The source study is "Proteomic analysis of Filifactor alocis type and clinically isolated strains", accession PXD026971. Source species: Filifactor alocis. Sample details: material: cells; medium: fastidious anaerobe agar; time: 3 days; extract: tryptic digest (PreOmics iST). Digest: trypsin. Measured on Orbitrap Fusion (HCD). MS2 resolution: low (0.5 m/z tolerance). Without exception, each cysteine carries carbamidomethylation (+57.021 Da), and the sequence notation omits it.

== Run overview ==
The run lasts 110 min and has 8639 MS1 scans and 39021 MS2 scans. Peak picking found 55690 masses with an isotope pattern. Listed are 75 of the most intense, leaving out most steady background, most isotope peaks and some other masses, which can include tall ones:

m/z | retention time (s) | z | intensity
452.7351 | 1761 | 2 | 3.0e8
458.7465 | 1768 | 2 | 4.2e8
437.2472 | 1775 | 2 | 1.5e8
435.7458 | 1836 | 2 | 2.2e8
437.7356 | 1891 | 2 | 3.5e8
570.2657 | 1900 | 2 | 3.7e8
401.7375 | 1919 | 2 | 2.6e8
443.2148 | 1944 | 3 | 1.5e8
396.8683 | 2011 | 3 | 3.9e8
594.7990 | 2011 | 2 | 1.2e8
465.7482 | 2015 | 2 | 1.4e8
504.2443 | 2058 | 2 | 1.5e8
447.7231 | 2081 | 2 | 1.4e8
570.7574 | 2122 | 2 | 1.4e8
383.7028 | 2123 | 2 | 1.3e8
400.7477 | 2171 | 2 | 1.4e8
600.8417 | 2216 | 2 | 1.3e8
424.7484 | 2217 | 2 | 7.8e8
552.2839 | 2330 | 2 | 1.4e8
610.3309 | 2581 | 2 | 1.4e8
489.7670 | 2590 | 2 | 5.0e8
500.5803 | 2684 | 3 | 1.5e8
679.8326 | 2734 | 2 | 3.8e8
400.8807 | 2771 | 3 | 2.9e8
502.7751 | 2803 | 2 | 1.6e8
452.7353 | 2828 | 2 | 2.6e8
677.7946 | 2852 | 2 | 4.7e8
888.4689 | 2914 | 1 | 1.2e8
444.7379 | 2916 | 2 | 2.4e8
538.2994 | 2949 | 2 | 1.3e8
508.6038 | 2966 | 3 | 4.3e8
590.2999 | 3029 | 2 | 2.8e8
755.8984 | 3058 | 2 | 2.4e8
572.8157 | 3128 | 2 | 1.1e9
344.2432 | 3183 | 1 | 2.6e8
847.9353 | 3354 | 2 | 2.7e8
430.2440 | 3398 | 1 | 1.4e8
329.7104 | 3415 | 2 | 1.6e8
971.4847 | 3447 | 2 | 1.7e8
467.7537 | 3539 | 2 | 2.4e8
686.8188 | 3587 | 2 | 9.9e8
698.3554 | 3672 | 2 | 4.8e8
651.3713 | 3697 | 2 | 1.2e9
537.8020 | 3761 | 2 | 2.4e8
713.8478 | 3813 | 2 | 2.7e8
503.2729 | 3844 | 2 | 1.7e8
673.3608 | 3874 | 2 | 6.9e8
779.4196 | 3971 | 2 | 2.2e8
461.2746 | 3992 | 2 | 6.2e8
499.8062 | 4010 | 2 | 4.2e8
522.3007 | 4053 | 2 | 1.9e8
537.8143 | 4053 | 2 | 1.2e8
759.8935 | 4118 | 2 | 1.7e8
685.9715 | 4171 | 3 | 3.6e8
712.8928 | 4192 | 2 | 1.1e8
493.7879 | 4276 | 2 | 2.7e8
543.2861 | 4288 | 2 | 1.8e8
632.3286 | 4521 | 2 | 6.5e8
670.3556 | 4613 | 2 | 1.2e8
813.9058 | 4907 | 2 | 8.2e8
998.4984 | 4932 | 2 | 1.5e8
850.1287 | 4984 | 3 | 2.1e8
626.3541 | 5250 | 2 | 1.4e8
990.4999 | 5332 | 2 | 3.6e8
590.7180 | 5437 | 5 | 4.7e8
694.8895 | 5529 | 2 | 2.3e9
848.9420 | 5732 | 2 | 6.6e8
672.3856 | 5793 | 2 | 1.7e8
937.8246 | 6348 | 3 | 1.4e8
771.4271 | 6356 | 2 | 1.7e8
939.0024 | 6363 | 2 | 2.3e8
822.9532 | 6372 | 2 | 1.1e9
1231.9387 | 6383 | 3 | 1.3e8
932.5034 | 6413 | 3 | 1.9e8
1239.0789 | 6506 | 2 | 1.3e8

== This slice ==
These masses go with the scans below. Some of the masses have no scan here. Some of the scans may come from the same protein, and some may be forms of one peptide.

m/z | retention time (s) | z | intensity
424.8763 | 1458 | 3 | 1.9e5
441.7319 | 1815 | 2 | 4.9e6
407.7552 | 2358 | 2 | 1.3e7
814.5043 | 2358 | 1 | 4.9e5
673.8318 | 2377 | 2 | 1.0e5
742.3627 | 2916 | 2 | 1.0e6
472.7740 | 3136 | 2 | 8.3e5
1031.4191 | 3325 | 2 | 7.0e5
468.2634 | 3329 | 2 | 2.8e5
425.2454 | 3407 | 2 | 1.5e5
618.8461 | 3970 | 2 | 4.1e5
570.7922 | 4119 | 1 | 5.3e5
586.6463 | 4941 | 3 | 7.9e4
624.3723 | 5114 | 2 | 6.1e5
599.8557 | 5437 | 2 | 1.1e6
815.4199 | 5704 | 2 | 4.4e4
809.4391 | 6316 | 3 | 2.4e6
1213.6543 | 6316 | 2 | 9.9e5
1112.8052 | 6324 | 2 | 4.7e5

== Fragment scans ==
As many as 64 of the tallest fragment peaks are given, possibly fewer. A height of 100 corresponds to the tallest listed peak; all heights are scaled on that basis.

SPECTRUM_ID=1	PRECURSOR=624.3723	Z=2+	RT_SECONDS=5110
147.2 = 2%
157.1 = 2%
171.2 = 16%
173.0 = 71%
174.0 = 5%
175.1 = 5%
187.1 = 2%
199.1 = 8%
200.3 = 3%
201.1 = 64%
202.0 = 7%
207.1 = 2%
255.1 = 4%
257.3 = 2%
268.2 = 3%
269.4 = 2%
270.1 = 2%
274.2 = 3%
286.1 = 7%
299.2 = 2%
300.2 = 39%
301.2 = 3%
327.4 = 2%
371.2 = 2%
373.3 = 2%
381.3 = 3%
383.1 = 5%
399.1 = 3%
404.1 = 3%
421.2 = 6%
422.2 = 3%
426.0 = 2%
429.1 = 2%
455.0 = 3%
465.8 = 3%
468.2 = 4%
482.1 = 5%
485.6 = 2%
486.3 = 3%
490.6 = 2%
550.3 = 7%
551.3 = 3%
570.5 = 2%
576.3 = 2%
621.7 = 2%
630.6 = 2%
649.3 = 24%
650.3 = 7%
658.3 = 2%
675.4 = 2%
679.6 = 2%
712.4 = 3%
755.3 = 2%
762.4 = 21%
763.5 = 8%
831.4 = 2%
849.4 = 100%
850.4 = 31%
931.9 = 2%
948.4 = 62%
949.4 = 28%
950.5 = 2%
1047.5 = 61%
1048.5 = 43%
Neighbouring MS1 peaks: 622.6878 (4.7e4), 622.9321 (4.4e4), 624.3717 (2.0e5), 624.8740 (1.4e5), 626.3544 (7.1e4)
Explained peaks: 175.1 y1 +R | 274.2 y2 +V | 421.2 y3 +F | 550.3 y4 +E | 649.3 y5 +V | 762.4 y6 +I | 849.4 y7 +S | 948.4 y8 +V | 1047.5 y9 +V | 201.1 b2 +TV | 300.2 b3 +V | 399.1 b4 +V | 486.3 b5 +S | 404.1 y3-17 | 831.4 y7-18 | 381.3 b4-18 | 468.2 b5-18 | 173.0 a2 | 551.3 y4 iso1 | 650.3 y5 iso1 | 763.5 y6 iso1 | 850.4 y7 iso1 | 949.4 y8 iso1 | 1048.5 y9 iso1
Peptide call: TVVVSIVEFVR
Certainty: 99%

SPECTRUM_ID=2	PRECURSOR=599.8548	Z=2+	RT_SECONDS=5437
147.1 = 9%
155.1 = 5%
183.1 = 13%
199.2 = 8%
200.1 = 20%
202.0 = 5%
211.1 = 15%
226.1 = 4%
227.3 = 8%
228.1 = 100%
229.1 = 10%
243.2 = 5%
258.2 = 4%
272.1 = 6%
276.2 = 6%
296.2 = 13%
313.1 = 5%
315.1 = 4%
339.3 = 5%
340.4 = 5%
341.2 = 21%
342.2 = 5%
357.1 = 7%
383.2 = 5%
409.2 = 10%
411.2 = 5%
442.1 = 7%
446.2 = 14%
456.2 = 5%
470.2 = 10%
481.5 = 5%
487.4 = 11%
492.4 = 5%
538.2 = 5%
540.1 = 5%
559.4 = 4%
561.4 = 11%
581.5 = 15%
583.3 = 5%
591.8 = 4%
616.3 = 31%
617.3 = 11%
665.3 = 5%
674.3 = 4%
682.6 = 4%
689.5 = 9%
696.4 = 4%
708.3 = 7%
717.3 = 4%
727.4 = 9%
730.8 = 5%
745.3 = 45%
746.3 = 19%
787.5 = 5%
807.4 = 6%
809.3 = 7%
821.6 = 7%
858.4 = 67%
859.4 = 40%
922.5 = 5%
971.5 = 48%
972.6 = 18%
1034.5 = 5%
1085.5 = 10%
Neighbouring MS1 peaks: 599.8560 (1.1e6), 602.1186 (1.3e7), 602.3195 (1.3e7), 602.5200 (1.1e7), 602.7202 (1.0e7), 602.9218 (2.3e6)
Explained peaks: 147.1 y1 +K | 276.2 y2 +E | 446.2 y4 +GL | 559.4 y5 +L | 616.3 y6 +G | 745.3 y7 +E | 858.4 y8 +L | 971.5 y9 +I | 1085.5 y10 +N | 228.1 b2 +LN | 341.2 b3 +I | 583.3 b5 +LE | 211.1 b2-17 | 1034.5 b10-18 | 200.1 a2 | 313.1 a3 | 617.3 y6 iso1 | 746.3 y7 iso1 | 859.4 y8 iso1 | 972.6 y9 iso1
Peptide call: LNILEGLGLEK
Certainty: 99%

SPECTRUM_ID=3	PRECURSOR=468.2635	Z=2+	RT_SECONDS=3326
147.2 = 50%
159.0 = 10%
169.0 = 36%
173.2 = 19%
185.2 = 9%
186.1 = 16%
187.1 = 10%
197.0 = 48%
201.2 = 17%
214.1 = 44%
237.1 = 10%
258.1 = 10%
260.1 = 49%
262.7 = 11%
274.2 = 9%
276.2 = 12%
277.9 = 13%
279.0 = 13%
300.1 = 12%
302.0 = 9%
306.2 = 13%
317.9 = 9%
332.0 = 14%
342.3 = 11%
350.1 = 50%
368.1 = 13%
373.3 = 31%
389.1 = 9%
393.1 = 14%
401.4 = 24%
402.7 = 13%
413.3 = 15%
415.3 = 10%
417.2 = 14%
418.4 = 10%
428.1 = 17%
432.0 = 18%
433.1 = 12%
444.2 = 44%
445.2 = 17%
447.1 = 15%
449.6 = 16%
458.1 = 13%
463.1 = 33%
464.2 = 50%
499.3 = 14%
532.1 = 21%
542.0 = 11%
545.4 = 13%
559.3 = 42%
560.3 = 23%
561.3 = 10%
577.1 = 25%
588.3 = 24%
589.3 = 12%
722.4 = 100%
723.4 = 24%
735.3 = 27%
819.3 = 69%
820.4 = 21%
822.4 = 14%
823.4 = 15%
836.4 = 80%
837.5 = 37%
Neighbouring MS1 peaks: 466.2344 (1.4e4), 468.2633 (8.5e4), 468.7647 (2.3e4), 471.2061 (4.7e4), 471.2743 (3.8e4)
Explained peaks: 147.2 y1 +K | 260.1 y2 +I | 373.3 y3 +L | 444.2 y4 +A | 559.3 y5 +D | 722.4 y6 +Y | 836.4 y7 +N | 214.1 b2 +VN | 197.0 b2-17 | 186.1 a2 | 445.2 y4 iso1 | 723.4 y6 iso1 | 837.5 y7 iso1
Peptide call: VNYDALIK
Certainty: 99%

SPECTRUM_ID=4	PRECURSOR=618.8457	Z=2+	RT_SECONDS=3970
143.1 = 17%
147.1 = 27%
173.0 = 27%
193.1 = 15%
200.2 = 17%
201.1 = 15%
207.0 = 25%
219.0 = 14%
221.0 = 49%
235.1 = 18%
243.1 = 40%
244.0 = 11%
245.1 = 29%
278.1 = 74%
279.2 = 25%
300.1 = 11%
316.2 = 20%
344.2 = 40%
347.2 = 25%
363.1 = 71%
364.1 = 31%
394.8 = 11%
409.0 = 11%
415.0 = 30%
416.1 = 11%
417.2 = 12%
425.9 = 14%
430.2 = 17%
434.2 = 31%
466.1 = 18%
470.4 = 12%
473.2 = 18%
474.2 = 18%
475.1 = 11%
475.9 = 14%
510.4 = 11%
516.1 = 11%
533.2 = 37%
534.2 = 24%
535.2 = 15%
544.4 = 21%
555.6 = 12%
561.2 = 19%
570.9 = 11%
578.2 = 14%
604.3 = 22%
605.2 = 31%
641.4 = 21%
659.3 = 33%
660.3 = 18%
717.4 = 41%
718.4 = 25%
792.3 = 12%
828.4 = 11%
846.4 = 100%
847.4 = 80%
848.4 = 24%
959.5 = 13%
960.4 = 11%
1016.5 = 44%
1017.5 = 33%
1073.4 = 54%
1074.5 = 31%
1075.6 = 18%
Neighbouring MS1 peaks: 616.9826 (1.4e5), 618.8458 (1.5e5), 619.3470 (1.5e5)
Explained peaks: 147.1 y1 +K | 347.2 y3 +TV | 434.2 y4 +S | 533.2 y5 +V | 604.3 y6 +A | 717.4 y7 +L | 846.4 y8 +E | 959.5 y9 +I | 1016.5 y10 +G | 1073.4 y11 +G | 221.0 b2 +YG | 278.1 b3 +G | 417.2 y4-17 | 828.4 y8-18 | 193.1 a2 | 363.1 a4 | 718.4 y7 iso1 | 1017.5 y10 iso1 | 1074.5 y11 iso1
Peptide call: YGGIELAVSTVK
Certainty: 99%

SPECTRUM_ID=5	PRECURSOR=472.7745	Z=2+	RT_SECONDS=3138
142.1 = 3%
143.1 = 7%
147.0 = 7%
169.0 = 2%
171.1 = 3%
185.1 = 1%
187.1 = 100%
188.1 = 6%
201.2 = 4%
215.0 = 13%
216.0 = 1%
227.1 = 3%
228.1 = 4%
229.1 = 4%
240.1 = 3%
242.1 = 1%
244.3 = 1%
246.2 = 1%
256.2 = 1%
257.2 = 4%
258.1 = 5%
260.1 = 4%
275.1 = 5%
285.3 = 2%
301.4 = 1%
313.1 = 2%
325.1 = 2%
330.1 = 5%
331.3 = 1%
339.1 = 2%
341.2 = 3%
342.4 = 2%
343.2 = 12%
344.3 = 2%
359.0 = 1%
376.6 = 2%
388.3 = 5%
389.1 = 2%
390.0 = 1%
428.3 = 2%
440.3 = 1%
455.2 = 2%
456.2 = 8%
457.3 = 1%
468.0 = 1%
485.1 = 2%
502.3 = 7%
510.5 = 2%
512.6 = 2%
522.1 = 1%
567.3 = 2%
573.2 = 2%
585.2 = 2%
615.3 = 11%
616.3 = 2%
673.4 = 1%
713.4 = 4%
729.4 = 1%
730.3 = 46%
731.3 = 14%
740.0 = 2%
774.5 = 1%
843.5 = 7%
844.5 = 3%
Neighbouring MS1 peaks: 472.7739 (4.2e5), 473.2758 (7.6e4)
Explained peaks: 147.0 y1 +K | 275.1 y2 +Q | 388.3 y3 +L | 502.3 y4 +N | 615.3 y5 +L | 730.3 y6 +D | 843.5 y7 +L | 215.0 b2 +TL | 330.1 b3 +D | 258.1 y2-17 | 187.1 a2 | 389.1 y3 iso1 | 616.3 y5 iso1 | 731.3 y6 iso1 | 844.5 y7 iso1
Peptide call: TLDLNLQK
Certainty: 99%

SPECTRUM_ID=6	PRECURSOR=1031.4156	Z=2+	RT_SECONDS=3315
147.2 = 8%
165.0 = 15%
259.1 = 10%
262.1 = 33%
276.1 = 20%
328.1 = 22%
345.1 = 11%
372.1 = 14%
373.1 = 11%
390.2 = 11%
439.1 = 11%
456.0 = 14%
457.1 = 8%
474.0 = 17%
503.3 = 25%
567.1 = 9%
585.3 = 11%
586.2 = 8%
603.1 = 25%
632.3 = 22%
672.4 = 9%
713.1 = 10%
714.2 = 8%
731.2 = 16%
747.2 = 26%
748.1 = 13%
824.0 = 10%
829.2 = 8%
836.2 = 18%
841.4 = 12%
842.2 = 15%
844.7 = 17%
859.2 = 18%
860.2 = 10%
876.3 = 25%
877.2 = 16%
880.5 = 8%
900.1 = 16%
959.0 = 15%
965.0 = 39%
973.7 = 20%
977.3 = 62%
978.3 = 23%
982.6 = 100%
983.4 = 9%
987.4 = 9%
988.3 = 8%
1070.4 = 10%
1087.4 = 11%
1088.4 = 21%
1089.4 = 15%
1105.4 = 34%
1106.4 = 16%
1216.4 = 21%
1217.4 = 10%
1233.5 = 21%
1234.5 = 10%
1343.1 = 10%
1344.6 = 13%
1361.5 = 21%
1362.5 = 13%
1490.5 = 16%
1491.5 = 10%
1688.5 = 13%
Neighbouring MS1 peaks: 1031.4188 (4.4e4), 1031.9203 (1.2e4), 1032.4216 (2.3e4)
Explained peaks: none made
Peptide call: none found

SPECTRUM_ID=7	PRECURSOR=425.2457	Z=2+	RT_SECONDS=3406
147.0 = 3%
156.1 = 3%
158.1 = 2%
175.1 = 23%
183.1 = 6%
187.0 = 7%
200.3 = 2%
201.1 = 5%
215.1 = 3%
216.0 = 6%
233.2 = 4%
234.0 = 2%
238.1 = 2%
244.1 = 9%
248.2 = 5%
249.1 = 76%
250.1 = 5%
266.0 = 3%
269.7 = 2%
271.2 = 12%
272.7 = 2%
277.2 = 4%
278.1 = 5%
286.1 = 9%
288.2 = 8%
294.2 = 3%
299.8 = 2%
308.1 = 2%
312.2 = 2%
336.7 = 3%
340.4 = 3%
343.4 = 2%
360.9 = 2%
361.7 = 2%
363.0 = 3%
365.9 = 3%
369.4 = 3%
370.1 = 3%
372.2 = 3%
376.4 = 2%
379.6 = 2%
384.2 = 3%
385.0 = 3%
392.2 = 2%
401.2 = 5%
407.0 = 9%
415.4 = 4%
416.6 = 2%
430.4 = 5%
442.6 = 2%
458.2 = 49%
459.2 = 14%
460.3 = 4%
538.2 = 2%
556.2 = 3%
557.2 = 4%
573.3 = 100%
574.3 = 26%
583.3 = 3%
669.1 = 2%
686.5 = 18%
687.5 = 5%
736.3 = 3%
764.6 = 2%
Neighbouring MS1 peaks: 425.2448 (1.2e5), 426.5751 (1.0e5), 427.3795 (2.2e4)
Explained peaks: 175.1 y1 +R | 288.2 y2 +L | 401.2 y3 +I | 458.2 y4 +G | 573.3 y5 +D | 686.5 y6 +I | 277.2 b2 +YI | 392.2 b3 +D | 271.2 y2-17 | 249.1 a2 | 459.2 y4 iso1 | 574.3 y5 iso1 | 687.5 y6 iso1
Peptide call: YIDGILR
Certainty: 99%

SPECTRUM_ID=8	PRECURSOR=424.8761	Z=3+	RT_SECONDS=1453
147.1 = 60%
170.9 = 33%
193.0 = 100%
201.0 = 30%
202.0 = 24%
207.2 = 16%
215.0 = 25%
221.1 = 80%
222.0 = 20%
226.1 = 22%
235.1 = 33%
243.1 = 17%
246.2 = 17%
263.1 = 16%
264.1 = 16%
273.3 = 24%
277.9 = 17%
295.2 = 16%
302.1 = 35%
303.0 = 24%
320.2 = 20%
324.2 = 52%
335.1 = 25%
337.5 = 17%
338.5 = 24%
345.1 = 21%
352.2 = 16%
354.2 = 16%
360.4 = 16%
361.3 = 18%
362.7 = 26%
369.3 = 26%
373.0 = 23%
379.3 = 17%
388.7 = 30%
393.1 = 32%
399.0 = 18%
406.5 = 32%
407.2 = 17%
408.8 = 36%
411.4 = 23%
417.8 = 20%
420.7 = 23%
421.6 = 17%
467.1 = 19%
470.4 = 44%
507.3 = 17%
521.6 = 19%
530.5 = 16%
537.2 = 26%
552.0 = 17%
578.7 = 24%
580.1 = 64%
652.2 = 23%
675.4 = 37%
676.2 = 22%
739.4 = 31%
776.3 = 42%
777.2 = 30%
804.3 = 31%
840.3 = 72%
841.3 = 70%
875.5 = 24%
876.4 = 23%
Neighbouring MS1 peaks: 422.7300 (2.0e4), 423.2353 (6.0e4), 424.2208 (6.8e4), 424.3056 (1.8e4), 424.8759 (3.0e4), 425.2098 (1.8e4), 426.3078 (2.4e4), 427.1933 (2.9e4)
Explained peaks: 147.1 y1 +K | 537.2 y4 +KM(ox)D | 652.2 y5 +D | 739.4 y6 +S | 840.3 y7 +T | 420.7 y7(2+) | 470.4 y8(2+) +V | 552.0 y9(2+) +Y | 580.1 y10(2+) +G | 170.9 b2 +IG | 302.1 b6-18(2+)
Peptide call: IGYVTSDKM(ox)DK
Certainty: 99%

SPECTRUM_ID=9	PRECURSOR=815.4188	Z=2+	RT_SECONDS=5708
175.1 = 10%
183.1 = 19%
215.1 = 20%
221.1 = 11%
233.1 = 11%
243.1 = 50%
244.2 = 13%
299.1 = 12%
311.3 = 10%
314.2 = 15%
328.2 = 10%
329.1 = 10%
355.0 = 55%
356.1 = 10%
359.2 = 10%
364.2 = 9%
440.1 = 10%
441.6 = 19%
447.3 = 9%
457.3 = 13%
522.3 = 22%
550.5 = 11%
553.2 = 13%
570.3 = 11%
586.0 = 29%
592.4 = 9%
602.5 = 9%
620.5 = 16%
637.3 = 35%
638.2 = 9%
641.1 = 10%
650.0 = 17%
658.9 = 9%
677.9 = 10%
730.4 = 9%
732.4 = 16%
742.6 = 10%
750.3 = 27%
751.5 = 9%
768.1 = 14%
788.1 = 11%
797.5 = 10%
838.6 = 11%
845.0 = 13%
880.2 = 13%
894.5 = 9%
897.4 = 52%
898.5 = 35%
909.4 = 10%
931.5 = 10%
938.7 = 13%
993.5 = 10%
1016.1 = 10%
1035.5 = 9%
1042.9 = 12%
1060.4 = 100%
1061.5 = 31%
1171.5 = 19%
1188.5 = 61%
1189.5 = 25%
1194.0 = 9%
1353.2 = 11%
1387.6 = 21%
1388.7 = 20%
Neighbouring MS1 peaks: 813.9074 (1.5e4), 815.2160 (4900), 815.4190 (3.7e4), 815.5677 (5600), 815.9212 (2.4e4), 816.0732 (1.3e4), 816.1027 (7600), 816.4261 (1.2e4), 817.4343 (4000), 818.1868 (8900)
Explained peaks: 175.1 y1 +R | 522.3 y4 +SFL | 637.3 y5 +D | 750.3 y6 +L | 897.4 y7 +F | 1060.4 y8 +Y | 1188.5 y9 +Q | 658.9 y10(2+) +Q | 1387.6 y11 +A | 243.1 b2 +IE | 314.2 b3 +A | 570.3 b5 +QQ | 993.5 b8 +YFL | 1171.5 y9-17 | 553.2 b5-17 | 215.1 a2 | 638.2 y5 iso1 | 898.5 y7 iso1 | 1061.5 y8 iso1 | 1189.5 y9 iso1 | 1388.7 y11 iso1
Peptide call: IEAQQYFLDSFLR
Certainty: 99%

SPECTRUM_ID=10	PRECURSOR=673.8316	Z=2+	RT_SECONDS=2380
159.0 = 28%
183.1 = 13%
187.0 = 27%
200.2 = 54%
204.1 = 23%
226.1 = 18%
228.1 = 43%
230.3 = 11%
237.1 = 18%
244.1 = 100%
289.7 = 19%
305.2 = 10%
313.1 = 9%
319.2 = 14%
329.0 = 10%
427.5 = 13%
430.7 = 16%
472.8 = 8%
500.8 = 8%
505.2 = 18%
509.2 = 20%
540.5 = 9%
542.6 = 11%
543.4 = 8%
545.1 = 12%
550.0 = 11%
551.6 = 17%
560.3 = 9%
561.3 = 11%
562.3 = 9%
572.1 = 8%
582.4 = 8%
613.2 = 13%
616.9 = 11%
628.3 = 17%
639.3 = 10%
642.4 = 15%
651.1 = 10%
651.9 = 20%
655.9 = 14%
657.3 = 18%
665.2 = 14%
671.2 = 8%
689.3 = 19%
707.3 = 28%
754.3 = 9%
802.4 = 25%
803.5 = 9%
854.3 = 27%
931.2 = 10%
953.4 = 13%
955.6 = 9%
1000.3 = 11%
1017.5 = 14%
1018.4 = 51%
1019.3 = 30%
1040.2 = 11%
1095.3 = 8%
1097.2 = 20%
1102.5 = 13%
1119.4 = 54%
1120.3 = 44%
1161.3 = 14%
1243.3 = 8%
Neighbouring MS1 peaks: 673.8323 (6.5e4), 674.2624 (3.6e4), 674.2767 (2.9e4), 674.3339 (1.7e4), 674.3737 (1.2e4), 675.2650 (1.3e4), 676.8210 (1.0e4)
Explained peaks: 1018.4 y8 | 1119.4 y9 +T | 560.3 y9(2+) | 616.9 y10(2+) +L | 228.1 b2 +NL | 657.3 b6-17 | 200.2 a2 | 545.1 b5 or y4 | 802.4 y6 or b7 | 931.2 b8 or y7 | 1019.3 y8 iso1 | 1120.3 y9 iso1
Peptide call: NLTSEEQEQLR
Certainty: 99%

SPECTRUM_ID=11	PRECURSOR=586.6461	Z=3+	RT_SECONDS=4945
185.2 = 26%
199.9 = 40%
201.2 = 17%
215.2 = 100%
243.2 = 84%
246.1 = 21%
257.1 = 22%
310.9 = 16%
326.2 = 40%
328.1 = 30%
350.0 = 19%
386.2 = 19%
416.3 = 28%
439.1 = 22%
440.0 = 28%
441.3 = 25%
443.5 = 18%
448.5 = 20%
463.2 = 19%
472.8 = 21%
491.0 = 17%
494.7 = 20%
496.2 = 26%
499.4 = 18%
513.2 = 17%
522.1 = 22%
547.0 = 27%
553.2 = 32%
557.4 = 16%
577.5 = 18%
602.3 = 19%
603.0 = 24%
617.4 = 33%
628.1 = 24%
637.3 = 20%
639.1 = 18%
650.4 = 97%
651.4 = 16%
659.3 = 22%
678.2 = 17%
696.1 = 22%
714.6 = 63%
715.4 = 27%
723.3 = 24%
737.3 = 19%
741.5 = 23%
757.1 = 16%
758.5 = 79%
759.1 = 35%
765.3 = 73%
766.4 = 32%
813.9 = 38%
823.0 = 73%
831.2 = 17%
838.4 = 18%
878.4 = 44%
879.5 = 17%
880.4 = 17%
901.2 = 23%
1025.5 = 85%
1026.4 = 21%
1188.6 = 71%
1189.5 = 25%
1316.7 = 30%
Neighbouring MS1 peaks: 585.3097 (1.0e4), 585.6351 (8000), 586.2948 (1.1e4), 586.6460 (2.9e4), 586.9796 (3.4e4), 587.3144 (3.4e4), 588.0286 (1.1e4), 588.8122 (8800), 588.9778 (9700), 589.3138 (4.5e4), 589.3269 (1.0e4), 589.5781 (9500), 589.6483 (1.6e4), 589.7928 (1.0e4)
Against scan 9, the neutral mass is about 128.09 Da heavier. Recurring here: that scan's b2. Moved by the same mass: scan 9's y4 to 650.4 (y5 here), y5 to 765.3 (y6 here), y6 to 878.4 (y7 here), y7 to 1025.5 (y8 here), y8 to 1188.6 (y9 here).
Explained peaks: 416.3 y3 +LRK | 650.4 y5 +SF | 765.3 y6 +D | 878.4 y7 +L | 440.0 y7(2+) | 1025.5 y8 +F | 513.2 y8(2+) | 1188.6 y9 +Y | 1316.7 y10 +Q | 659.3 y10(2+) | 723.3 y11(2+) +Q | 758.5 y12(2+) +A | 823.0 y13(2+) +E | 243.2 b2 +IE | 553.2 b5-17 | 215.2 a2 | 651.4 y5 iso1 | 766.4 y6 iso1 | 879.5 y7 iso1 | 1026.4 y8 iso1 | 1189.5 y9 iso1
Peptide call: IEAQQYFLDSFLRK
Certainty: 99%

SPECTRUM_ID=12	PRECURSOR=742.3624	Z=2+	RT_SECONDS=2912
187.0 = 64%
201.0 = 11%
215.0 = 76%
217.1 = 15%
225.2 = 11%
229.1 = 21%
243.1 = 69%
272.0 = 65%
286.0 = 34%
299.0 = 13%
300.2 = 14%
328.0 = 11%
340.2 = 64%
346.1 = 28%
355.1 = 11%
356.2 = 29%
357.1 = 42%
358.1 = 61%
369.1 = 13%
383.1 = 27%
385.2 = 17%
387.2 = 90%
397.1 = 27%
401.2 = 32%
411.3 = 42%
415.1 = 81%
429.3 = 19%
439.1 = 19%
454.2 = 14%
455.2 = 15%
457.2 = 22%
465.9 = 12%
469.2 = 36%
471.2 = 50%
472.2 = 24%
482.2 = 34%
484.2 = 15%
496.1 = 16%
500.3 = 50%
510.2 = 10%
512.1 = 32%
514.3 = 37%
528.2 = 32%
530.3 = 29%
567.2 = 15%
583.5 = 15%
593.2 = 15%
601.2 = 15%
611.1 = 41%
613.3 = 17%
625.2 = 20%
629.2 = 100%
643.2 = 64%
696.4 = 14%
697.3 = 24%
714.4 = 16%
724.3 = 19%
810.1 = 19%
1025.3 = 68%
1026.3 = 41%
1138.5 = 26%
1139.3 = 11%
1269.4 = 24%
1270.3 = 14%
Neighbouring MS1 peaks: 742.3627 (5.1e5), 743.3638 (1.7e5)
Explained peaks: 567.2 y4 | 696.4 y5 +E | 810.1 y6 +N | 1025.3 y8 +SQ | 1138.5 y9 +I | 1269.4 y10 +M | 215.0 b2 +TL | 346.1 b3 +M | 328.0 b3-18 | 528.2 b5-18 | 187.0 a2 | 1026.3 y8 iso1 | 1139.3 y9 iso1 | 1270.3 y10 iso1
Peptide call: TLMISQNEEYQK
Certainty: 50%

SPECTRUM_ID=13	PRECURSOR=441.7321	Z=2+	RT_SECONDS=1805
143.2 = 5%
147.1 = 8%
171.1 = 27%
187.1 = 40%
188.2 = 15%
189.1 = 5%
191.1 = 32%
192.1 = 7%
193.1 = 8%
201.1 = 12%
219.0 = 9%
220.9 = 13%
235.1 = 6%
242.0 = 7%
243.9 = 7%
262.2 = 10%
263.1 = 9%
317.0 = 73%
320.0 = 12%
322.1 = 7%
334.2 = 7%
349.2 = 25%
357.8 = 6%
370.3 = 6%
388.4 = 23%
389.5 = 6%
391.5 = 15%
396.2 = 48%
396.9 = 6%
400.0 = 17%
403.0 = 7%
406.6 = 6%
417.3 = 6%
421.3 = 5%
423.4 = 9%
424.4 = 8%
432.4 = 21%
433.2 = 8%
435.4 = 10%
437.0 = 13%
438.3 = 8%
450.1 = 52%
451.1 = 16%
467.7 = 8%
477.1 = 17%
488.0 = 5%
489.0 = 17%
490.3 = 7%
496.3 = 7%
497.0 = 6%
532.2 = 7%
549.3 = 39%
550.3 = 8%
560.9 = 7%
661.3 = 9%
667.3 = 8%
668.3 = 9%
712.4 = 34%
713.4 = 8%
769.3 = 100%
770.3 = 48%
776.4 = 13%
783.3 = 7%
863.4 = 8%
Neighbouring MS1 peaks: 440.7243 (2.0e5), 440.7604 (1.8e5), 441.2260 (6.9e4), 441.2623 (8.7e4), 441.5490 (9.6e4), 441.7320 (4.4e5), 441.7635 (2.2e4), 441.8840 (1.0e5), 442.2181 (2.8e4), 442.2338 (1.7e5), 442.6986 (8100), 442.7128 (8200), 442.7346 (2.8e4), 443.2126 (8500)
Relative to scan 8, this peptide measures about 390.16 Da lighter. Recurring here: that scan's b2 and y1. Moved by the same mass: scan 8's y5 to 262.2 (y2 here), y6 to 349.2 (y3 here), y7 to 450.1 (y4 here).
Explained peaks: 147.1 y1 +K | 262.2 y2 +D | 349.2 y3 +S | 450.1 y4 +T | 549.3 y5 +V | 712.4 y6 +Y | 769.3 y7 +G | 171.1 b2 +IG | 334.2 b3 +Y | 532.2 y5-17 | 143.2 a2 | 451.1 y4 iso1 | 550.3 y5 iso1 | 713.4 y6 iso1 | 770.3 y7 iso1
Peptide call: IGYVTSDK
Certainty: 99%

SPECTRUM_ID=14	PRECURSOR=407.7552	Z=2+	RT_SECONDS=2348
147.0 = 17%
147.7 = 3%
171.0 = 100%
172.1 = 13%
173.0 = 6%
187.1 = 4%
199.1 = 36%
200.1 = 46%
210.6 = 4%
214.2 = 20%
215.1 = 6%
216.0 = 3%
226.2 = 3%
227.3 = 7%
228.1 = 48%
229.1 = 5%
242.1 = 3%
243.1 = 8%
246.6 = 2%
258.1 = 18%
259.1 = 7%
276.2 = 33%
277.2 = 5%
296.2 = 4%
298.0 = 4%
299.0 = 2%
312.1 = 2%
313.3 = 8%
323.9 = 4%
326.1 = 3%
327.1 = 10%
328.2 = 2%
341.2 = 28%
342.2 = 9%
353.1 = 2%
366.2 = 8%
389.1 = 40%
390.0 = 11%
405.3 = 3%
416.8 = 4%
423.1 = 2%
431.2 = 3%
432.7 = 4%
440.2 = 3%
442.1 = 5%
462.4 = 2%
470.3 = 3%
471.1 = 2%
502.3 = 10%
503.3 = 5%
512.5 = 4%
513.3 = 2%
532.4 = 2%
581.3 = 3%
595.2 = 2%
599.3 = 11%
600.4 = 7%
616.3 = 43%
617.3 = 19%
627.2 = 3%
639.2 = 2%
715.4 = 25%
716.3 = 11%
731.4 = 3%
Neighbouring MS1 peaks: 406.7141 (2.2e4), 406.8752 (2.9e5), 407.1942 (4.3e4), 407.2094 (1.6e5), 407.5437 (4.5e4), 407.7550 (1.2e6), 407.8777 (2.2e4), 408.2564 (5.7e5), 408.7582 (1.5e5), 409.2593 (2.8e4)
Explained peaks: 147.0 y1 +K | 276.2 y2 +E | 389.1 y3 +I | 502.3 y4 +I | 616.3 y5 +N | 715.4 y6 +V | 199.1 b2 +VV | 313.3 b3 +N | 258.1 y2-18 | 599.3 y5-17 | 296.2 b3-17 | 171.0 a2 | 390.0 y3 iso1 | 617.3 y5 iso1 | 716.3 y6 iso1
Peptide call: VVNIIEK
Certainty: 99%

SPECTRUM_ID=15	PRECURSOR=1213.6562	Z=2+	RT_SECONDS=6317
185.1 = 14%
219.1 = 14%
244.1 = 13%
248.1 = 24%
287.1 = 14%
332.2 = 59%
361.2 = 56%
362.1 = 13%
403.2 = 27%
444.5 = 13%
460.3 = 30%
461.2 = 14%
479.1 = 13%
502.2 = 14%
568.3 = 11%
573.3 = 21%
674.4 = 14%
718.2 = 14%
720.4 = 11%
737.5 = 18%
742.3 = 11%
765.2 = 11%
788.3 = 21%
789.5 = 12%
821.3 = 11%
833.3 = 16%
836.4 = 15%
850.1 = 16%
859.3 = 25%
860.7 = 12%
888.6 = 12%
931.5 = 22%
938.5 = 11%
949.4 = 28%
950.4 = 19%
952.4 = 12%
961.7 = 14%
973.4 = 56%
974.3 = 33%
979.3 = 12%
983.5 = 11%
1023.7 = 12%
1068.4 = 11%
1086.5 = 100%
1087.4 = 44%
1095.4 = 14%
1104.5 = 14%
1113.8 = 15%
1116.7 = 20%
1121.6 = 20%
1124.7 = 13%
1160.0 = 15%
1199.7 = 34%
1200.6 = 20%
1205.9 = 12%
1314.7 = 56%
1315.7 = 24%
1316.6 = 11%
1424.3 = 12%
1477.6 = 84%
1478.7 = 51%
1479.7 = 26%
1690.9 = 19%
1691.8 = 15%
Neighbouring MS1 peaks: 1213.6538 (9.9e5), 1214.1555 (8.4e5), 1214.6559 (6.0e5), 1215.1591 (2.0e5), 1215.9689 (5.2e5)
Explained peaks: 248.1 y2 +TK | 361.2 y3 +L | 460.3 y4 +V | 573.3 y5 +L | 674.4 y6 +T | 788.3 y7 +N | 859.3 y8 +A | 973.4 y9 +N | 1086.5 y10 +L | 1199.7 y11 +I | 1314.7 y12 +D | 1477.6 y13 +Y | 1690.9 y15 +NV | 1121.6 y20(2+) | 185.1 b2 +IA | 332.2 b3 +F | 949.4 b9 | 833.3 b8-17 | 931.5 b9-18 | 1095.4 b10-17 | 403.2 a4 | 362.1 y3 iso1 | 950.4 b9 iso1 | 974.3 y9 iso1 | 1087.4 y10 iso1 | 1200.6 y11 iso1 | 1315.7 y12 iso1 | 1478.7 y13 iso1 | 1691.8 y15 iso1
Peptide call: IAFVGTM(ox)NVYDILNANTLVLTK
Certainty: 99%

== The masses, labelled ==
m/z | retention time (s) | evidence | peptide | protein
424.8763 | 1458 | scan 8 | IGYVTSDKM(ox)DK | rpsQ
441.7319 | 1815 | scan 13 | IGYVTSDK | rpsQ
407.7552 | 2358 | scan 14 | VVNIIEK | rpsQ
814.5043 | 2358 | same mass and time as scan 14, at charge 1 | VVNIIEK | rpsQ
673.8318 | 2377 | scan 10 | NLTSEEQEQLR | DnaD domain protein (D6GTZ5)
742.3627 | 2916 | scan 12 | TLMISQNEEYQK (only a guess) | DnaD domain protein (D6GTZ5), if the peptide is right
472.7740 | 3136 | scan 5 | TLDLNLQK | DnaD domain protein (D6GTZ5)
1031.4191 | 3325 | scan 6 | not assigned | -
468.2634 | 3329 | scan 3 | VNYDALIK | Cell envelope-like function transcriptional attenuator common domain protein (D6GRY4)
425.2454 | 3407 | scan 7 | YIDGILR | DnaD domain protein (D6GTZ5)
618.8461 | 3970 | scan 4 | YGGIELAVSTVK | Cell envelope-like function transcriptional attenuator common domain protein (D6GRY4)
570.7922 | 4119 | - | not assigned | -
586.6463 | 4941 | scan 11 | IEAQQYFLDSFLRK | Cell envelope-like function transcriptional attenuator common domain protein (D6GRY4)
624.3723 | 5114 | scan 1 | TVVVSIVEFVR | rpsQ
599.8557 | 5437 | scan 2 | LNILEGLGLEK | DnaD domain protein (D6GTZ5)
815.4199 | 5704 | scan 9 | IEAQQYFLDSFLR | Cell envelope-like function transcriptional attenuator common domain protein (D6GRY4)
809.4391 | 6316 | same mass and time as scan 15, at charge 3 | IAFVGTM(ox)NVYDILNANTLVLTK | rplD
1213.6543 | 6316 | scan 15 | IAFVGTM(ox)NVYDILNANTLVLTK | rplD
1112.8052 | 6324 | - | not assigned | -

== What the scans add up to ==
- Scans 1, 8, 13 and 14: 4 peptides of Small ribosomal subunit protein uS17 (rpsQ, D6GQ63). These scans cover residues 10-31 and 76-82 of its 85 residues.
- Scans 2, 5, 7 and 10: 4 peptides of DnaD domain protein (HMPREF0389_01585, D6GTZ5). These scans cover residues 266-272, 278-285, 299-309 and 311-321 of its 415 residues. Scan 12 may belong here too.
- Scans 3, 4, 9 and 11: 4 peptides of Cell envelope-like function transcriptional attenuator common domain protein (HMPREF0389_00340, D6GRY4). These scans cover residues 60-71, 84-91 and 150-163 of its 359 residues.